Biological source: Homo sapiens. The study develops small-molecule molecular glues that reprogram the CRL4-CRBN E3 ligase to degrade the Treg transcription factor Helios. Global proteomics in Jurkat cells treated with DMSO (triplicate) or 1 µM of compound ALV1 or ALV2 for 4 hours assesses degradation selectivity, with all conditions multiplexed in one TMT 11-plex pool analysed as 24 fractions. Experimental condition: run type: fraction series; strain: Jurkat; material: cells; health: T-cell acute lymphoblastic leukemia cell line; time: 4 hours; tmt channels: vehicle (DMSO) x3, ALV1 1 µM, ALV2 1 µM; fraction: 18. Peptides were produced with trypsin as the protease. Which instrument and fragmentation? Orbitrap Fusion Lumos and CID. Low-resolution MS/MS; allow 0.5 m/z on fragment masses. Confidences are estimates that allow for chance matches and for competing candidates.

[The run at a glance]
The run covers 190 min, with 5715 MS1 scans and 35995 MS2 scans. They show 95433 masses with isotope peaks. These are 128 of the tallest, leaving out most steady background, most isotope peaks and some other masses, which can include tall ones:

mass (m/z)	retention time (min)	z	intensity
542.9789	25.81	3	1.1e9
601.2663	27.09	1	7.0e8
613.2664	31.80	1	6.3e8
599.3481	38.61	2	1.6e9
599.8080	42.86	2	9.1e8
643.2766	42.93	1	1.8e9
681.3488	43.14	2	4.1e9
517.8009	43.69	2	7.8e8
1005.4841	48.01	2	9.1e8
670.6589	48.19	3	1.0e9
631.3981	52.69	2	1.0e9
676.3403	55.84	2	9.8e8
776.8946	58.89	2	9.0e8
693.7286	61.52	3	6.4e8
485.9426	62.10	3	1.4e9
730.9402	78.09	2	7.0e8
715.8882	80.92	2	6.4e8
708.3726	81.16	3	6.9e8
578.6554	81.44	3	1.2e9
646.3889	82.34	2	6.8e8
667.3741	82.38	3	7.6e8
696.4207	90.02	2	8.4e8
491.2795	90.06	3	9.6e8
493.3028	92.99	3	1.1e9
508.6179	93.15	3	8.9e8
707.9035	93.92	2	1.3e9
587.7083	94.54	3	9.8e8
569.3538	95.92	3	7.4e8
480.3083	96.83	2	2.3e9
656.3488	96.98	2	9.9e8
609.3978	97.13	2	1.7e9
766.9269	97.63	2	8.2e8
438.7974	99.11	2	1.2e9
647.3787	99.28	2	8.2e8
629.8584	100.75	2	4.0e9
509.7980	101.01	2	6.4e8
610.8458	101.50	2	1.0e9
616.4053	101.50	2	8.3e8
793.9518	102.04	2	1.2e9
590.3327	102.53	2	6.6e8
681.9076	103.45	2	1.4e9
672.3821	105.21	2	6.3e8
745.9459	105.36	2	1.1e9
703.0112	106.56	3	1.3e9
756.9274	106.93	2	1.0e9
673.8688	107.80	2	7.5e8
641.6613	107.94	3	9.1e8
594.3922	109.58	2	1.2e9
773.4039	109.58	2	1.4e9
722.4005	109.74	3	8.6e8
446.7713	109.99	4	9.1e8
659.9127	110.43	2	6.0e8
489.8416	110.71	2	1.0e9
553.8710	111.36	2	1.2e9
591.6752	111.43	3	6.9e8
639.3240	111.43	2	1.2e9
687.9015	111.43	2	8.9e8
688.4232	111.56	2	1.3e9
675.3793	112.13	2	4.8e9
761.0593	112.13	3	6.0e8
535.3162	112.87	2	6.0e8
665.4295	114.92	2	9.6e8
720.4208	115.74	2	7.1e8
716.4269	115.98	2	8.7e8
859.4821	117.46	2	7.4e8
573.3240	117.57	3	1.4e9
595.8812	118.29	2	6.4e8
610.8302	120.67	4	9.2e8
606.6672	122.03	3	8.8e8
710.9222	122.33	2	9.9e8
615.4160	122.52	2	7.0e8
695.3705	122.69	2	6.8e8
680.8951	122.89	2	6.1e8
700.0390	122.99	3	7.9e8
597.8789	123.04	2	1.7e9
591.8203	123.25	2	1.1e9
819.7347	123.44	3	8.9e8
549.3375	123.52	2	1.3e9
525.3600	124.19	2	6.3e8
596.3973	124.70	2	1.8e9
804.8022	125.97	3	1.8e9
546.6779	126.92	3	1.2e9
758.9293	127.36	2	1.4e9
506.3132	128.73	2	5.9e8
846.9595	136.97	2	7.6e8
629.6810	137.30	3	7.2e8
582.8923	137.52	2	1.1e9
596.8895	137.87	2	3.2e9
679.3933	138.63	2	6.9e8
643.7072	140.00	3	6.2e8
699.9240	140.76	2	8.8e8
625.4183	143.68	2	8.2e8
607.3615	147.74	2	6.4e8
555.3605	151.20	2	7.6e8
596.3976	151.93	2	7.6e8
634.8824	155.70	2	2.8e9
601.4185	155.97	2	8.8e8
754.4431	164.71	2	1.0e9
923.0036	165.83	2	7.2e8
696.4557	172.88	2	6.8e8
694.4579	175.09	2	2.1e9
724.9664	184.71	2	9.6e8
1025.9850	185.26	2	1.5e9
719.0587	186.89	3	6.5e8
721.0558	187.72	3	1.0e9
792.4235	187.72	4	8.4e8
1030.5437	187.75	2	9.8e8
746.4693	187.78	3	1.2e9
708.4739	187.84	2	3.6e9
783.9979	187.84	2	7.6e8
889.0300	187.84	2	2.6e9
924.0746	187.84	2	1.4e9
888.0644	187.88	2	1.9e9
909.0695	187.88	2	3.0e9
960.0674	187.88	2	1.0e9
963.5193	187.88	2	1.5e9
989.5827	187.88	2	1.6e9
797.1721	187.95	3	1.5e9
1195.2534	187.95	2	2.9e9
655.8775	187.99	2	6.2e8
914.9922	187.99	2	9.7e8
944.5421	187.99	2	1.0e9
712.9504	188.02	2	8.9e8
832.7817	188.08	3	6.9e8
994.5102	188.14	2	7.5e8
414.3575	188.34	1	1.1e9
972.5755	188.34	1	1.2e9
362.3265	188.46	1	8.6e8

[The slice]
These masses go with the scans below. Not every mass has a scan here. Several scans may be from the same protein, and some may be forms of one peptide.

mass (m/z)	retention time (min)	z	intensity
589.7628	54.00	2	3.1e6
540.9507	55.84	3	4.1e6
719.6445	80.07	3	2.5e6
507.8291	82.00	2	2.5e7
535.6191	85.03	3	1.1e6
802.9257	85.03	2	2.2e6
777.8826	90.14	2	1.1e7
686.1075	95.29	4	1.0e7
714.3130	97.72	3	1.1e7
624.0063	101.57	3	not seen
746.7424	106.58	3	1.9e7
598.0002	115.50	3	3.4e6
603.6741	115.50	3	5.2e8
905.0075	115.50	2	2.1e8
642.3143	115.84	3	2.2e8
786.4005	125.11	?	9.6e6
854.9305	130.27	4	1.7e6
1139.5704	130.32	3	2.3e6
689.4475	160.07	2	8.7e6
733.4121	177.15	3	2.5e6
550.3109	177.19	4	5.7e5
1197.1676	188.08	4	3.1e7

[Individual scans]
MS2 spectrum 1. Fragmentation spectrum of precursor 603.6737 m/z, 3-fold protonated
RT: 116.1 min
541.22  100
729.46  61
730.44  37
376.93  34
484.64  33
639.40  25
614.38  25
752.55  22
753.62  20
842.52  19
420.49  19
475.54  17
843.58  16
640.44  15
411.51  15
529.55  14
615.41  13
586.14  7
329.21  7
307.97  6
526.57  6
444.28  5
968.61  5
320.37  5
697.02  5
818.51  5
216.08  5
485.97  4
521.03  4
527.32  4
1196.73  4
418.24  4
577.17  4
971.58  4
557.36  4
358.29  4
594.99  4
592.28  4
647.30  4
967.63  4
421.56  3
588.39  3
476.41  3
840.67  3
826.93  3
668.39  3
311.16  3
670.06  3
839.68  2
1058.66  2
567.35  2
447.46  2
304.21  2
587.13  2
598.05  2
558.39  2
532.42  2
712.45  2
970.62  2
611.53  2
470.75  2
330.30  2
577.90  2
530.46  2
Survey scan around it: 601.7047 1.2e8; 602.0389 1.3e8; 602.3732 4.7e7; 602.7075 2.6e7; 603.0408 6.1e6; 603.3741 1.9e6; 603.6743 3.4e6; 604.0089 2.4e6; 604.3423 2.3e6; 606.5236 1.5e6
Sequence: [TMT6plex]-QPAIISQLDPVNER
Confidence in the match: high
Also possible: none in contention
Marked peaks: y2 (304.21) | b1 (358.29) | b5^2+ (376.93) | y3 (418.24) | b6^2+ (420.49) | b7-H2O^2+ (475.54) | b7^2+ (484.64) | y8^2+ (485.97) | y9^2+ (529.55) | b8^2+ (541.22) | y5 (614.38) | y5 isotope (615.41) | b4 (639.40) | y6-NH3 (712.45) | y6 (729.46) | y6 isotope (730.44) | b5 (752.55) | b6 (839.68) | y7 (842.52) | b7 (967.63) | y8 (970.62)

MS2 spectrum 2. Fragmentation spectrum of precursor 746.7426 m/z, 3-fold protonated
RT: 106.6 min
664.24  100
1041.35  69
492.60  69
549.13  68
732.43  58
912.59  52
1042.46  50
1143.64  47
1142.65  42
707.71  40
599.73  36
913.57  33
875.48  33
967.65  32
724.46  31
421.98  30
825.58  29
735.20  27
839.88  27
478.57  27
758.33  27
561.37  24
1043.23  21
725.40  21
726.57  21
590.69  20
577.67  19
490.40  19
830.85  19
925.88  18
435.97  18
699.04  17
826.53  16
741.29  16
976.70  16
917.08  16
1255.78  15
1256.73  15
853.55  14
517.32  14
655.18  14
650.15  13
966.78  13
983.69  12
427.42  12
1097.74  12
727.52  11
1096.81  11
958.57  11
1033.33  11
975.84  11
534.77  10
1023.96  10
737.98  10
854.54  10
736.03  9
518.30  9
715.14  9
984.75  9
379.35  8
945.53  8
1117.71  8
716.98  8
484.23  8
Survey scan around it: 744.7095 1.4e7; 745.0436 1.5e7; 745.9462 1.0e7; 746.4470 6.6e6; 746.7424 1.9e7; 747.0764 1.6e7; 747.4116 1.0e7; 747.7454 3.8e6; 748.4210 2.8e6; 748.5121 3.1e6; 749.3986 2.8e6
Sequence: [TMT6plex]-C[Carbamidomethyl]RPNLLITESTYATTIR
Confidence in the match: high
Also possible: none in contention
Marked peaks: b4^2+ (379.35) | b5^2+ (435.97) | y4 (490.40) | b6^2+ (492.60) | b7^2+ (549.13) | y5 (561.37) | b8^2+ (599.73) | b9^2+ (664.24) | b10^2+ (707.71) | y6 (724.46) | y7 (825.58) | y7 isotope (826.53) | b5-NH3 (853.55) | b5-NH3 isotope (854.54) | y8 (912.59) | y8 isotope (913.57) | b14^2+ (925.88) | b6 (983.69) | b6 isotope (984.75) | b7 (1096.81) | y10 (1142.65) | y11 (1255.78)

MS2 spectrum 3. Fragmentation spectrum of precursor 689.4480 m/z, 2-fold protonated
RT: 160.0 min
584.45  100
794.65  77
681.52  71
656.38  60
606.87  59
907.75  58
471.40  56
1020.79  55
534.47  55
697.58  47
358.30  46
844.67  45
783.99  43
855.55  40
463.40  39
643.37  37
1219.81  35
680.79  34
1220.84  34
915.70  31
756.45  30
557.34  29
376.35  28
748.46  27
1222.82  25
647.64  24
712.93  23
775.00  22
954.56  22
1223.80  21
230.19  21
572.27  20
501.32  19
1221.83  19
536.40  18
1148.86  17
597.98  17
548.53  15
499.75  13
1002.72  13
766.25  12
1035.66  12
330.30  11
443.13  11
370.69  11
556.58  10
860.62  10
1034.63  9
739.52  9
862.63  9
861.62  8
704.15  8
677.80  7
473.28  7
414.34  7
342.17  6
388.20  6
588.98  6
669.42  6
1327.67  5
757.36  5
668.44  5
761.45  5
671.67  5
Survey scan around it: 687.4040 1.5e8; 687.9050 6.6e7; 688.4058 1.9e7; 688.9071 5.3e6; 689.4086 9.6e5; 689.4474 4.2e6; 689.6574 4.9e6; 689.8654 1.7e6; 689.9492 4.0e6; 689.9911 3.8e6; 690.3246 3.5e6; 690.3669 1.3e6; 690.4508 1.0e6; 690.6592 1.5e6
Sequence: [TMT6plex]-QLLLFASK[TMT6plex]
Confidence in the match: high
Also possible: none in contention
Marked peaks: a1 (330.30) | b1 (358.30) | y1 (376.35) | y2 (463.40) | b2 (471.40) | y3 (534.47) | a3 (556.58) | b3 (584.45) | p-H2O^2+ (680.79) | y4 (681.52) | b4 (697.58) | y5 (794.65) | b5 (844.67) | y6 (907.75) | b6 (915.70) | b7 (1002.72) | y7 (1020.79)

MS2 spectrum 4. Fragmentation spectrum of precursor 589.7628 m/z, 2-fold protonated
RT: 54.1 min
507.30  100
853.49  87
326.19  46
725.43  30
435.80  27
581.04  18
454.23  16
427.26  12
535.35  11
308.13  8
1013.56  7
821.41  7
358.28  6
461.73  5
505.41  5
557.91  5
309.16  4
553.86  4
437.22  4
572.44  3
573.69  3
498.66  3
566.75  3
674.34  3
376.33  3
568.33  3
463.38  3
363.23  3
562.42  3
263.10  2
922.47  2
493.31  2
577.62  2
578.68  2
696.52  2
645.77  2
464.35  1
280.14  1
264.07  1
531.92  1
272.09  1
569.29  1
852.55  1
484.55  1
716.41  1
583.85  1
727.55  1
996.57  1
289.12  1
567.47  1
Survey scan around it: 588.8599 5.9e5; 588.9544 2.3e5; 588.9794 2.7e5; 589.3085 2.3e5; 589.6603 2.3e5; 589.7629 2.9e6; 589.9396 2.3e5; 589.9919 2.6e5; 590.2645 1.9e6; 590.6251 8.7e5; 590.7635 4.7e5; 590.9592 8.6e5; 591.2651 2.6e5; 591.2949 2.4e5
Sequence: [TMT6plex]-QM[Oxidation]GYQC[Carbamidomethyl]F
Confidence in the match: high
Also possible: none in contention
Marked peaks: y2-H2O (308.13) | y2 (326.19) | b1 (358.28) | y3-NH3 (437.22) | y3 (454.23) | b2 (505.41) | b3 (562.42) | p-H2O^2+ (581.04) | y5 (674.34) | b4 (725.43) | y6 (821.41) | b5 (853.49) | b6 (1013.56)

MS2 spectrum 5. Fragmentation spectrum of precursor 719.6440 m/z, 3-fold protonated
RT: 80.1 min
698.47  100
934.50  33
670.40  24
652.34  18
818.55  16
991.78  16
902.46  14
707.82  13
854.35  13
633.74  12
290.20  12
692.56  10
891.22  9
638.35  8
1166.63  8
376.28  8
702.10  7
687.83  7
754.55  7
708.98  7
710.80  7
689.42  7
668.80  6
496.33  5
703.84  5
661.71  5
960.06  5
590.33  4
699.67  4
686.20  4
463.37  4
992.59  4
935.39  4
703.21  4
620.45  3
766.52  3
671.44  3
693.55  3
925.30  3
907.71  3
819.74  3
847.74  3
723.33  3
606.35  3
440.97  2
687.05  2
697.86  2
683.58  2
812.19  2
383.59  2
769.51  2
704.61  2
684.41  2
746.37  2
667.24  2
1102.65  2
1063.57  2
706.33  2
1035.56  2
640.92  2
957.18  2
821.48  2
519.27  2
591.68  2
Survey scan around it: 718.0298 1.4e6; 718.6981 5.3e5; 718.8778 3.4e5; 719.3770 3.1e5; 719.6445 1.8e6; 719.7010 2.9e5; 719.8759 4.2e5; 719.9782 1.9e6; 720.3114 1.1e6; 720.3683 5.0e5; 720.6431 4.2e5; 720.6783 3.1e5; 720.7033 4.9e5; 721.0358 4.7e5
Sequence: [TMT6plex]-NVM[Oxidation]LDC[Carbamidomethyl]GMHMGFNDDR
Confidence in the match: high
Also possible: none in contention
Marked peaks: y2 (290.20) | y8^2+ (496.33) | y4 (519.27) | b9^2+ (652.34) | y11^2+ (670.40) | y6 (723.33) | b5 (818.55) | b5 isotope (819.74) | y7 (854.35) | b14^2+ (934.50) | b15^2+ or y8 (991.78) | b7 (1035.56) | b8 (1166.63)

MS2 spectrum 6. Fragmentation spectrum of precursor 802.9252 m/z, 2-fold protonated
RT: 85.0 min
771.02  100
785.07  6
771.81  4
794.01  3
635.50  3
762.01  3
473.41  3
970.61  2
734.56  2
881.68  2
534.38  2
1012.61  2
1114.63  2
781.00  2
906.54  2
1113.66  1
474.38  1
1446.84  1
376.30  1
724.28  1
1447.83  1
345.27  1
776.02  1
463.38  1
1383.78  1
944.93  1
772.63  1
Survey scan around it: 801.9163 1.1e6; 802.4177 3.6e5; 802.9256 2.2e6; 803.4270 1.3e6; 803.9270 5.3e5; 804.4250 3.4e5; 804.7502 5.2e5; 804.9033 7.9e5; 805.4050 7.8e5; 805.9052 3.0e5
Sequence: [TMT6plex]-DM[Oxidation]TMFVTASK[TMT6plex]
Confidence in the match: fairly high
Also possible: none in contention
Marked peaks: b1 (345.27) | y1 (376.30) | y2 (463.38) | y3 (534.38) | y4 (635.50) | y5 (734.56) | p-H2O^2+ (794.01) | b6 (970.61)

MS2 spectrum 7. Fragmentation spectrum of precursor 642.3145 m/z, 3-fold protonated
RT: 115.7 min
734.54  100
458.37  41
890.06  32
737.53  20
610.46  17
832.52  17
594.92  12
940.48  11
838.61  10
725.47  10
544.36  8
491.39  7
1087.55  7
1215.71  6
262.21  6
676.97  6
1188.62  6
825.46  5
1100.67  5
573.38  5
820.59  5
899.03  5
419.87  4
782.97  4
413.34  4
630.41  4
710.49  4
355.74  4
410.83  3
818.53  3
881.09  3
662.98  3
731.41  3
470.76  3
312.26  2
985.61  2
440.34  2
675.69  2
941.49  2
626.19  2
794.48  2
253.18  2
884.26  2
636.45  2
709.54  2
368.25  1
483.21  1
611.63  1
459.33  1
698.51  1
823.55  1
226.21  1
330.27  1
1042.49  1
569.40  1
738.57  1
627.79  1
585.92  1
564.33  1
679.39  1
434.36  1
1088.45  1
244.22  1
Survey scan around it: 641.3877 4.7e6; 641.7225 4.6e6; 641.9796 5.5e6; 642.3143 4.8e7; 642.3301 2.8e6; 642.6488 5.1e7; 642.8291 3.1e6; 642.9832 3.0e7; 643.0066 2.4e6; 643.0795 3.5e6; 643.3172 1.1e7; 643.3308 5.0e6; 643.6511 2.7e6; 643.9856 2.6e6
Sequence: no confident match

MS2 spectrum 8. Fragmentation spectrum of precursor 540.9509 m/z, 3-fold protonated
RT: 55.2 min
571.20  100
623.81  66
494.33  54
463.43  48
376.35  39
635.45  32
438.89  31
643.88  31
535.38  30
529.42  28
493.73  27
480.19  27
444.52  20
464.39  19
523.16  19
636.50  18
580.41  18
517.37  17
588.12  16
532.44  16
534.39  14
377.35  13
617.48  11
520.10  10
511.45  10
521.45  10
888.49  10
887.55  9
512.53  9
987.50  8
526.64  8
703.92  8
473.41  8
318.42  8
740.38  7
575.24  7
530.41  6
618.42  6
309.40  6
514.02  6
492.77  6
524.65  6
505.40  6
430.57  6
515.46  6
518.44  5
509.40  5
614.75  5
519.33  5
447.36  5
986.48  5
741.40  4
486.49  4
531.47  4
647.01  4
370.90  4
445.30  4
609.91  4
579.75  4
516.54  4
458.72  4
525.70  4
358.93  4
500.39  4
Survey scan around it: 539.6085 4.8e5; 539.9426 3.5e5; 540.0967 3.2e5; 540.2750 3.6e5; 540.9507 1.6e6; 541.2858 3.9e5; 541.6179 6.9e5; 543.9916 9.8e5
Against scan 6, the neutral mass is about 16.00 Da heavier. Shared peaks include that scan's y1, y2, y3 and y4. Moved by the same mass: that scan's b6 to 986.48.
Sequence: [TMT6plex]-DM[Oxidation]TM[Oxidation]FVTASK[TMT6plex]
Confidence in the match: high
Also possible: none in contention
Marked peaks: y1 (376.35) | y1 isotope (377.35) | b5^2+ (444.52) | y2 (463.43) | b6^2+ (493.73) | y3-NH3 (517.37) | y3-NH3 isotope (518.44) | y3 (534.39) | b3-H2O (575.24) | y4-H2O (617.48) | y4 (635.45) | b4 (740.38) | b4 isotope (741.40) | b5 (887.55) | b6 (986.48)

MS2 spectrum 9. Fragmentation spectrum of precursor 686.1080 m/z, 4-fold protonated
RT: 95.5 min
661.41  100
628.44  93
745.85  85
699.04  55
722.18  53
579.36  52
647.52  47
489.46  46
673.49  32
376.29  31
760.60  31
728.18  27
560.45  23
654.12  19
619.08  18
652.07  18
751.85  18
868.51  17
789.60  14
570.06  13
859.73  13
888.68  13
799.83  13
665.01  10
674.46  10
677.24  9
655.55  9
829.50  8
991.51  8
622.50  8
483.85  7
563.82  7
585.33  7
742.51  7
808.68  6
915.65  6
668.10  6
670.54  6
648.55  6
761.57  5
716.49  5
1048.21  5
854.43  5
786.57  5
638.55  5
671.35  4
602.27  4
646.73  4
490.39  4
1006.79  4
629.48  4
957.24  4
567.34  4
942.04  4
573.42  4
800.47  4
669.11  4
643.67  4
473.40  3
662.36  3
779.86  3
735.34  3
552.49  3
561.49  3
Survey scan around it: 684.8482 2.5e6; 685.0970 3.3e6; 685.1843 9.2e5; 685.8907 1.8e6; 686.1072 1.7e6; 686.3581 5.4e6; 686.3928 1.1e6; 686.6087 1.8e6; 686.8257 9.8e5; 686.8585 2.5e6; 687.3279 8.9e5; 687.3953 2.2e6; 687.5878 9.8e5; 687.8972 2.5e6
Sequence: [TMT6plex]-NEENLHC[Carbamidomethyl]SQQEHFVLSALK[TMT6plex]
Confidence in the match: high
Also possible: none in contention
Marked peaks: y1 (376.29) | b2 (473.40) | b6^2+ (483.85) | y2 (489.46) | y2 isotope (490.39) | y3 (560.45) | y3 isotope (561.49) | b12^3+ (579.36) | b3-NH3 (585.33) | y4 (647.52) | y4 isotope (648.55) | b14^3+ (661.41) | b15^3+ (699.04) | b4 (716.49) | b16^3+ (728.18) | y5 (760.60) | y5 isotope (761.57) | b18^3+ (789.60) | y12^2+ (808.68) | b5 (829.50) | y6 (859.73) | b12^2+ (868.51) | y13^2+ (888.68) | b13^2+ (942.04) | y14^2+ (957.24) | b14^2+ (991.51) | y7 (1006.79) | b15^2+ (1048.21)

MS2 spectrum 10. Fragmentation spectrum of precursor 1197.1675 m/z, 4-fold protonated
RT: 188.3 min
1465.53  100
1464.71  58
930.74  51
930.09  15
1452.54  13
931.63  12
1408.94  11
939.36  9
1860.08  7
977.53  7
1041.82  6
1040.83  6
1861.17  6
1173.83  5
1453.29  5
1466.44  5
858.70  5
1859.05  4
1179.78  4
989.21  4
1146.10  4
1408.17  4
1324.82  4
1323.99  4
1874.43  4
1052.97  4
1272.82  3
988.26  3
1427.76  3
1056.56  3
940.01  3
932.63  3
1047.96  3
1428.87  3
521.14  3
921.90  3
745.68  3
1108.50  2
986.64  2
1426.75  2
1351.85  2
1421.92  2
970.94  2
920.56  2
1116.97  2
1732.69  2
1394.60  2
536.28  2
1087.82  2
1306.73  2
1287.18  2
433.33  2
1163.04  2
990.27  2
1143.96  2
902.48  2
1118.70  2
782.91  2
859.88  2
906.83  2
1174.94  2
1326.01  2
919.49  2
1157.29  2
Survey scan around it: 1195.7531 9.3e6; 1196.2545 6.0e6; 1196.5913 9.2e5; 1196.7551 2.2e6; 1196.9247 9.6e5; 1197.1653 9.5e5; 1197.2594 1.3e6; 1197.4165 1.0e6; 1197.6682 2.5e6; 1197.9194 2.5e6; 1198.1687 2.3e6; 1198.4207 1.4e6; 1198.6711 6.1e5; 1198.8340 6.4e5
Sequence: [TMT6plex]-VNLSQDLEHQLQNIIQELNLEILPPPEDPSVPVALNIGK[TMT6plex]
Confidence in the match: low
Also possible: none in contention
Marked peaks: y2 (433.33) | y8^2+ (521.14) | y16^2+ (930.09) | y17^2+ (986.64) | b15^2+ (988.26) | y8 (1040.83) | b17^2+ (1116.97) | y11 (1323.99) | y11 isotope (1324.82) | b22^2+ (1408.17) | y12-NH3 (1421.92) | b23^2+ (1464.71) | y16 (1859.05)

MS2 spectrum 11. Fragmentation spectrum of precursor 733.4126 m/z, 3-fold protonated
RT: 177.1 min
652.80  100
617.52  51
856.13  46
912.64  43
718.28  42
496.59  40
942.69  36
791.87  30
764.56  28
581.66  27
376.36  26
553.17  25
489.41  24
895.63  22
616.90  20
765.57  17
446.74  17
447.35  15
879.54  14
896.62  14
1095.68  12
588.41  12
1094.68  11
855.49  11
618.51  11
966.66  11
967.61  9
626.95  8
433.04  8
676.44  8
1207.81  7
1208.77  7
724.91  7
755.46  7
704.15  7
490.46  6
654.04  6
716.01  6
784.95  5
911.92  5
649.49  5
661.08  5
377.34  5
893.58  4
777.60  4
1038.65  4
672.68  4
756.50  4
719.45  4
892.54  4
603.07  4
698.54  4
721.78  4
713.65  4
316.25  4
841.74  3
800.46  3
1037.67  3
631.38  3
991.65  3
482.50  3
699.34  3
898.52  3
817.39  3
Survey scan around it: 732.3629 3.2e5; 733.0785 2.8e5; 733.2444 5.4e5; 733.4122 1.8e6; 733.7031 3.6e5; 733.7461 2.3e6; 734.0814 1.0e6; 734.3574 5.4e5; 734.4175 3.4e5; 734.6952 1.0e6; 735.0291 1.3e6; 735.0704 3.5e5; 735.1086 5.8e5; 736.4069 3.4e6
Sequence: [TMT6plex]-AYYAGHVLGAAMFQIK[TMT6plex]
Confidence in the match: high
Also possible: none in contention
Marked peaks: y1 (376.36) | y1 isotope (377.34) | b6^2+ (446.74) | y2 (489.41) | y2 isotope (490.46) | b7^2+ (496.59) | b8^2+ (553.17) | b9^2+ (581.66) | b10^2+ (616.90) | y3 (617.52) | y3 isotope (618.51) | b11^2+ (652.80) | b4 (698.54) | b12^2+ (718.28) | b5 (755.46) | b5 isotope (756.50) | y4 (764.56) | y4 isotope (765.57) | b13^2+ (791.87) | b14^2+ (855.49) | b6 (892.54) | y5 (895.63) | y5 isotope (896.62) | y6 (966.66) | b7 (991.65) | y7 (1037.67) | y8 (1094.68) | y9 (1207.81)

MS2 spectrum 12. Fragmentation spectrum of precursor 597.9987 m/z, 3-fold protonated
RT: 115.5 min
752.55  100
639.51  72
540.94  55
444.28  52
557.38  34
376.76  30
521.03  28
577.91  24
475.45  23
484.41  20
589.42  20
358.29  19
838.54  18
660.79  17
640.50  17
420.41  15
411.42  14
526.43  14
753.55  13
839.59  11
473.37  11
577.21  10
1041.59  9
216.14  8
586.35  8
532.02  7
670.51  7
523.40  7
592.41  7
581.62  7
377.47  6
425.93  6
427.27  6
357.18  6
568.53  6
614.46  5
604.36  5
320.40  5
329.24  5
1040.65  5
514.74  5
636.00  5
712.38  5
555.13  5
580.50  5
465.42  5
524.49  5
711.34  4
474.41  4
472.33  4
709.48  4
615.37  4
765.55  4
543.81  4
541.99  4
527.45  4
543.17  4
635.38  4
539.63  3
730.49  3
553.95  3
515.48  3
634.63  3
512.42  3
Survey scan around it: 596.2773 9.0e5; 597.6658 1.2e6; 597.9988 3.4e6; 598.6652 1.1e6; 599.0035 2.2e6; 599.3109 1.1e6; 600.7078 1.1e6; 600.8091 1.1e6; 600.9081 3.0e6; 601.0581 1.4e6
Sequence: [TMT6plex]-QPAIISQ[Ammonia-loss]LDPVNER
Confidence in the match: very low
Also possible: [TMT6plex]-QPAIISQLDPVN[Ammonia-loss]ER, very low
The doubt is over which residue is modified.
Marked peaks (best match): b1 (358.29) | b5^2+ (376.76) | b6^2+ (420.41) | a2 (427.27) | y9^2+ (521.03) | b8-H2O^2+ (523.40) | b3 (526.43) | b3 isotope (527.45) | y10^2+ (577.21) | y5 (614.46) | b4 (639.51) | b4 isotope (640.50) | y6-NH3 (712.38) | b5 (752.55) | b5 isotope (753.55) | y9 (1040.65)

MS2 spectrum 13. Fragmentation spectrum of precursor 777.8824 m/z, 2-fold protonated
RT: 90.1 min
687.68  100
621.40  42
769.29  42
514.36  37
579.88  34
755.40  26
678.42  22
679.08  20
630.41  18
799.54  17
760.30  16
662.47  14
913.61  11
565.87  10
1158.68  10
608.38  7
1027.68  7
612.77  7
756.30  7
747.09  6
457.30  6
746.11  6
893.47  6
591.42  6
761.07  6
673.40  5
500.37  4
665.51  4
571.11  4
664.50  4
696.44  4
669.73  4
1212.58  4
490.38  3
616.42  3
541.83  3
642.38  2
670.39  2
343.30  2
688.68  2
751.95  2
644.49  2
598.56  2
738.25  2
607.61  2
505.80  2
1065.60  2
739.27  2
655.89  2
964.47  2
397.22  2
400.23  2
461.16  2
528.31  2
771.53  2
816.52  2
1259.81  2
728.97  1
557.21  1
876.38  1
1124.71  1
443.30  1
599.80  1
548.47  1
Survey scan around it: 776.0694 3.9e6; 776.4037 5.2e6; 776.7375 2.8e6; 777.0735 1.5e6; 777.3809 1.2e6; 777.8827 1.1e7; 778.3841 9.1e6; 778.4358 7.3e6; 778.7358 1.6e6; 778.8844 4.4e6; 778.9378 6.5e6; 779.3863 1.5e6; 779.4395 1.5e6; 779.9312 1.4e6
Sequence: [TMT6plex]-LFTAHNNMTNY
Confidence in the match: high
Also possible: none in contention
Marked peaks: b1 (343.30) | y3 (397.22) | b2 (490.38) | b7^2+ (514.36) | y4 (528.31) | b8^2+ (579.88) | b3 (591.42) | b9-H2O^2+ (621.40) | b9^2+ (630.41) | y5 (642.38) | b4-H2O (644.49) | b4 (662.47) | b10-H2O^2+ (678.42) | b10^2+ (687.68) | p-H2O^2+ (769.29) | b5 (799.54) | y7 (893.47) | b6 (913.61) | b7 (1027.68) | b8 (1158.68) | y10 (1212.58)

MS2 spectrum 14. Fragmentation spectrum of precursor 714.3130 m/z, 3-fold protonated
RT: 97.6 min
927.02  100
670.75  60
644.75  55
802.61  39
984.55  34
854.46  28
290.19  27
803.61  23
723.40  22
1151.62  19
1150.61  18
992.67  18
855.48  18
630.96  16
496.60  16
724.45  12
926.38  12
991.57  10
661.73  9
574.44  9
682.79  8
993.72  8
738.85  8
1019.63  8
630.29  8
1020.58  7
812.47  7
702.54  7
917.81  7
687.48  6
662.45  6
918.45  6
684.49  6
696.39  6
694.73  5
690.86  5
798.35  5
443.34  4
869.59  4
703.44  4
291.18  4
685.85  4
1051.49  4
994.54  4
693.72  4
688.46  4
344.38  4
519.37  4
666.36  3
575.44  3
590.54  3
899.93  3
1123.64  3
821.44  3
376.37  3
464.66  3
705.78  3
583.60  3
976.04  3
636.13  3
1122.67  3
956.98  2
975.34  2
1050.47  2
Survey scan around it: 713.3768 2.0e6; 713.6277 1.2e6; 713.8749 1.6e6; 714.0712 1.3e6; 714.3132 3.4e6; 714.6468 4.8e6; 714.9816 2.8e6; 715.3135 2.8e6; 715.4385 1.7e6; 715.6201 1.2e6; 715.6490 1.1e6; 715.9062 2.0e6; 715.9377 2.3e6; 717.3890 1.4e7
Compared with scan 5, the neutral mass is about 15.99 Da lighter. Recurring here: that scan's y2, y4, y6, y7, y8^2+ and y11^2+. Moved by the same mass, divided by the ion's charge: that scan's b5 to 802.61, b7 to 1019.63, b8 to 1150.61, b9^2+ to 644.75, b14^2+ to 926.38.
Sequence: [TMT6plex]-NVMLDC[Carbamidomethyl]GMHMGFNDDR
Confidence in the match: high
Also possible: none in contention
Marked peaks: y2 (290.19) | b1 (344.38) | b2 (443.34) | y8^2+ (496.60) | y4 (519.37) | b3 (574.44) | b3 isotope (575.44) | y10^2+ (590.54) | b9^2+ (644.75) | y5 (666.36) | y11^2+ (670.75) | b4 (687.48) | b4 isotope (688.46) | y6 (723.40) | y6 isotope (724.45) | b5 (802.61) | b5 isotope (803.61) | y7 (854.46) | y7 isotope (855.48) | b14^2+ (926.38) | y8 or a7 (991.57) | b7 (1019.63) | b8 (1150.61)

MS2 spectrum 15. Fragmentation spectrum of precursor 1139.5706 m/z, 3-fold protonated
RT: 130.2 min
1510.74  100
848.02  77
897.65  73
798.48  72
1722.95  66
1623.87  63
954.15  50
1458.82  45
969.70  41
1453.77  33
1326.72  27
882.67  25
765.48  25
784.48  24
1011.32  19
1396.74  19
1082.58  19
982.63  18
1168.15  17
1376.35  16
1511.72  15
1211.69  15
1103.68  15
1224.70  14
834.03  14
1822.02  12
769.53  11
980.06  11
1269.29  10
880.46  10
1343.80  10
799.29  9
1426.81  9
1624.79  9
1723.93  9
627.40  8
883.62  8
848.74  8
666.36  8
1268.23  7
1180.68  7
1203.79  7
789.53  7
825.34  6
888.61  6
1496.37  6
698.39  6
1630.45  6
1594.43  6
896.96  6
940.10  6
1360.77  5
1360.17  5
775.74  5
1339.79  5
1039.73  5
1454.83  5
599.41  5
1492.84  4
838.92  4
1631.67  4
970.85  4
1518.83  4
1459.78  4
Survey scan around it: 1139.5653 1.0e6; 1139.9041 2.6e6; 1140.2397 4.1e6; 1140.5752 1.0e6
Sequence: [TMT6plex]-PVNSAALSPNYDHVVLGGGQEAMDVTTTSTR
Confidence in the match: high
Also possible: none in contention
Marked peaks: b4 (627.40) | y6 (666.36) | b5 (698.39) | y7 (765.48) | b6 (769.53) | y22^3+ (784.48) | b13^2+ (798.48) | b14^2+ (848.02) | y8 (880.46) | b7 (882.67) | b7 isotope (883.62) | b15-H2O^2+ (888.61) | b15^2+ (897.65) | b16^2+ (954.15) | b8 (969.70) | b8 isotope (970.85) | y19^2+ (980.06) | b17^2+ (982.63) | b18^2+ (1011.32) | b19^2+ (1039.73) | y10 (1082.58) | b20^2+ (1103.68) | b21^2+ (1168.15) | b10 (1180.68) | b22^2+ (1203.79) | y11 (1211.69) | y23^2+ (1224.70) | y24^2+ (1268.23) | b23^2+ (1269.29) | b24^2+ or b11-NH3 (1326.72) | y12 (1339.79) | b11 (1343.80) | y26^2+ (1360.17) | b25^2+ (1376.35) | y13 (1396.74) | b26^2+ (1426.81) | y14 (1453.77) | y14 isotope (1454.83) | b12 (1458.82) | b12 isotope (1459.78) | y15-H2O (1492.84) | y29^2+ (1496.37) | y15 (1510.74) | y15 isotope (1511.72) | b28-H2O^2+ (1518.83) | y16 (1623.87) | y16 isotope (1624.79) | y17 (1722.95) | y17 isotope (1723.93) | y18 (1822.02)

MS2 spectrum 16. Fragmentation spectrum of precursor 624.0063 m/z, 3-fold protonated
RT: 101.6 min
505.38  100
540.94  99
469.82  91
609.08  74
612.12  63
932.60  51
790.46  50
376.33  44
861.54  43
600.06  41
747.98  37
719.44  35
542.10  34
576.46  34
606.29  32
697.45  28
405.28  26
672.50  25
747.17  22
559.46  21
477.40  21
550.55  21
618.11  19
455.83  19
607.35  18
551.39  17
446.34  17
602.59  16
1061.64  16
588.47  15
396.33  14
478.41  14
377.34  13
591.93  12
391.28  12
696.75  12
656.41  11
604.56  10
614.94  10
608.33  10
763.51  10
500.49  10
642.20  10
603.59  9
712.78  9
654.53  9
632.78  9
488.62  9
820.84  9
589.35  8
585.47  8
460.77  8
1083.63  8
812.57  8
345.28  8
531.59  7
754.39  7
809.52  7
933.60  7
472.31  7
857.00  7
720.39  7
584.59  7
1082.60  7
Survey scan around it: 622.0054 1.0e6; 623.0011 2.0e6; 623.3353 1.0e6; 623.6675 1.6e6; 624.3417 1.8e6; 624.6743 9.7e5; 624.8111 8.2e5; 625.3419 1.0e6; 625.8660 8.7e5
Sequence: [TMT6plex]-LQ[Deamidated]ISHEAAAC[Carbamidomethyl]ITGLR
Confidence in the match: high
Also possible: none in contention
Marked peaks: y3 (345.28) | b5^2+ (405.28) | y4 (446.34) | b6^2+ (469.82) | b2 (472.31) | b7^2+ (505.38) | y10^2+ (531.59) | b8^2+ (540.94) | y5 (559.46) | b9^2+ (576.46) | b3 (585.47) | y11^2+ (600.06) | p-H2O^3+ (618.11) | b4-H2O (654.53) | b10^2+ (656.41) | b4 (672.50) | y6 (719.44) | y6 isotope (720.39) | b12-H2O^2+ (754.39) | b12^2+ (763.51) | y7 (790.46) | b5 (809.52) | y8 (861.54) | y9 (932.60) | y9 isotope (933.60) | y10 (1061.64)

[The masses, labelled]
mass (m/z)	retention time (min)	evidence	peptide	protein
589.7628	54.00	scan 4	[TMT6plex]-QM[Oxidation]GYQC[Carbamidomethyl]F	EIF3I
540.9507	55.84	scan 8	[TMT6plex]-DM[Oxidation]TM[Oxidation]FVTASK[TMT6plex]	EIF3I
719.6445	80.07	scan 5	[TMT6plex]-NVM[Oxidation]LDC[Carbamidomethyl]GMHMGFNDDR	INTS11
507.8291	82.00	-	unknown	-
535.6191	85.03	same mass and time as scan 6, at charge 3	[TMT6plex]-DM[Oxidation]TMFVTASK[TMT6plex]	EIF3I
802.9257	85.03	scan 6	[TMT6plex]-DM[Oxidation]TMFVTASK[TMT6plex]	EIF3I
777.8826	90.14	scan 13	[TMT6plex]-LFTAHNNMTNY	DHX9
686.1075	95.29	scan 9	[TMT6plex]-NEENLHC[Carbamidomethyl]SQQEHFVLSALK[TMT6plex]	ESCO2
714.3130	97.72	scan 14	[TMT6plex]-NVMLDC[Carbamidomethyl]GMHMGFNDDR	INTS11
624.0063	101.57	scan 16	[TMT6plex]-LQ[Deamidated]ISHEAAAC[Carbamidomethyl]ITGLR	DHX9
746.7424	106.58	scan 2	[TMT6plex]-C[Carbamidomethyl]RPNLLITESTYATTIR	INTS11
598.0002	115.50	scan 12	[TMT6plex]-QPAIISQ[Ammonia-loss]LDPVNER (only a guess)	DHX9, if the peptide is right
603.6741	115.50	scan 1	[TMT6plex]-QPAIISQLDPVNER	DHX9
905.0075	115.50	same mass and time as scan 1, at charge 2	[TMT6plex]-QPAIISQLDPVNER	DHX9
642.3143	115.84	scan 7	unknown	-
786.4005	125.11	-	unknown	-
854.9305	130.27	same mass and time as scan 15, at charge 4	[TMT6plex]-PVNSAALSPNYDHVVLGGGQEAMDVTTTSTR	EIF3I
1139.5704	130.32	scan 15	[TMT6plex]-PVNSAALSPNYDHVVLGGGQEAMDVTTTSTR	EIF3I
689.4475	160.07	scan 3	[TMT6plex]-QLLLFASK[TMT6plex]	DHX9
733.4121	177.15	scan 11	[TMT6plex]-AYYAGHVLGAAMFQIK[TMT6plex]	INTS11
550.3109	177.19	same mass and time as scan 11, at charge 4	[TMT6plex]-AYYAGHVLGAAMFQIK[TMT6plex]	INTS11
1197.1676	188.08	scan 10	[TMT6plex]-VNLSQDLEHQLQNIIQELNLEILPPPEDPSVPVALNIGK[TMT6plex] (uncertain)	DHX9, if the peptide is right

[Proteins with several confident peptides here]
- Scans 1, 3, 13 and 16: 4 peptides of ATP-dependent RNA helicase A (DHX9, Q08211). These scans cover residues 738-748, 1066-1073, 1090-1104 and 1117-1130 of its 1270 residues. Scans 10 and 12 may belong here too.
- Scans 2, 5, 11 and 14: 3 peptides of Integrator complex subunit 11 (INTS11, Q5TA45). These scans cover residues 28-43, 152-167 and 195-211 of its 600 residues.
- Scans 4, 6, 8 and 15: 3 peptides of Eukaryotic translation initiation factor 3 subunit I (EIF3I, Q13347). These scans cover residues 115-121, 199-208 and 231-261 of its 325 residues.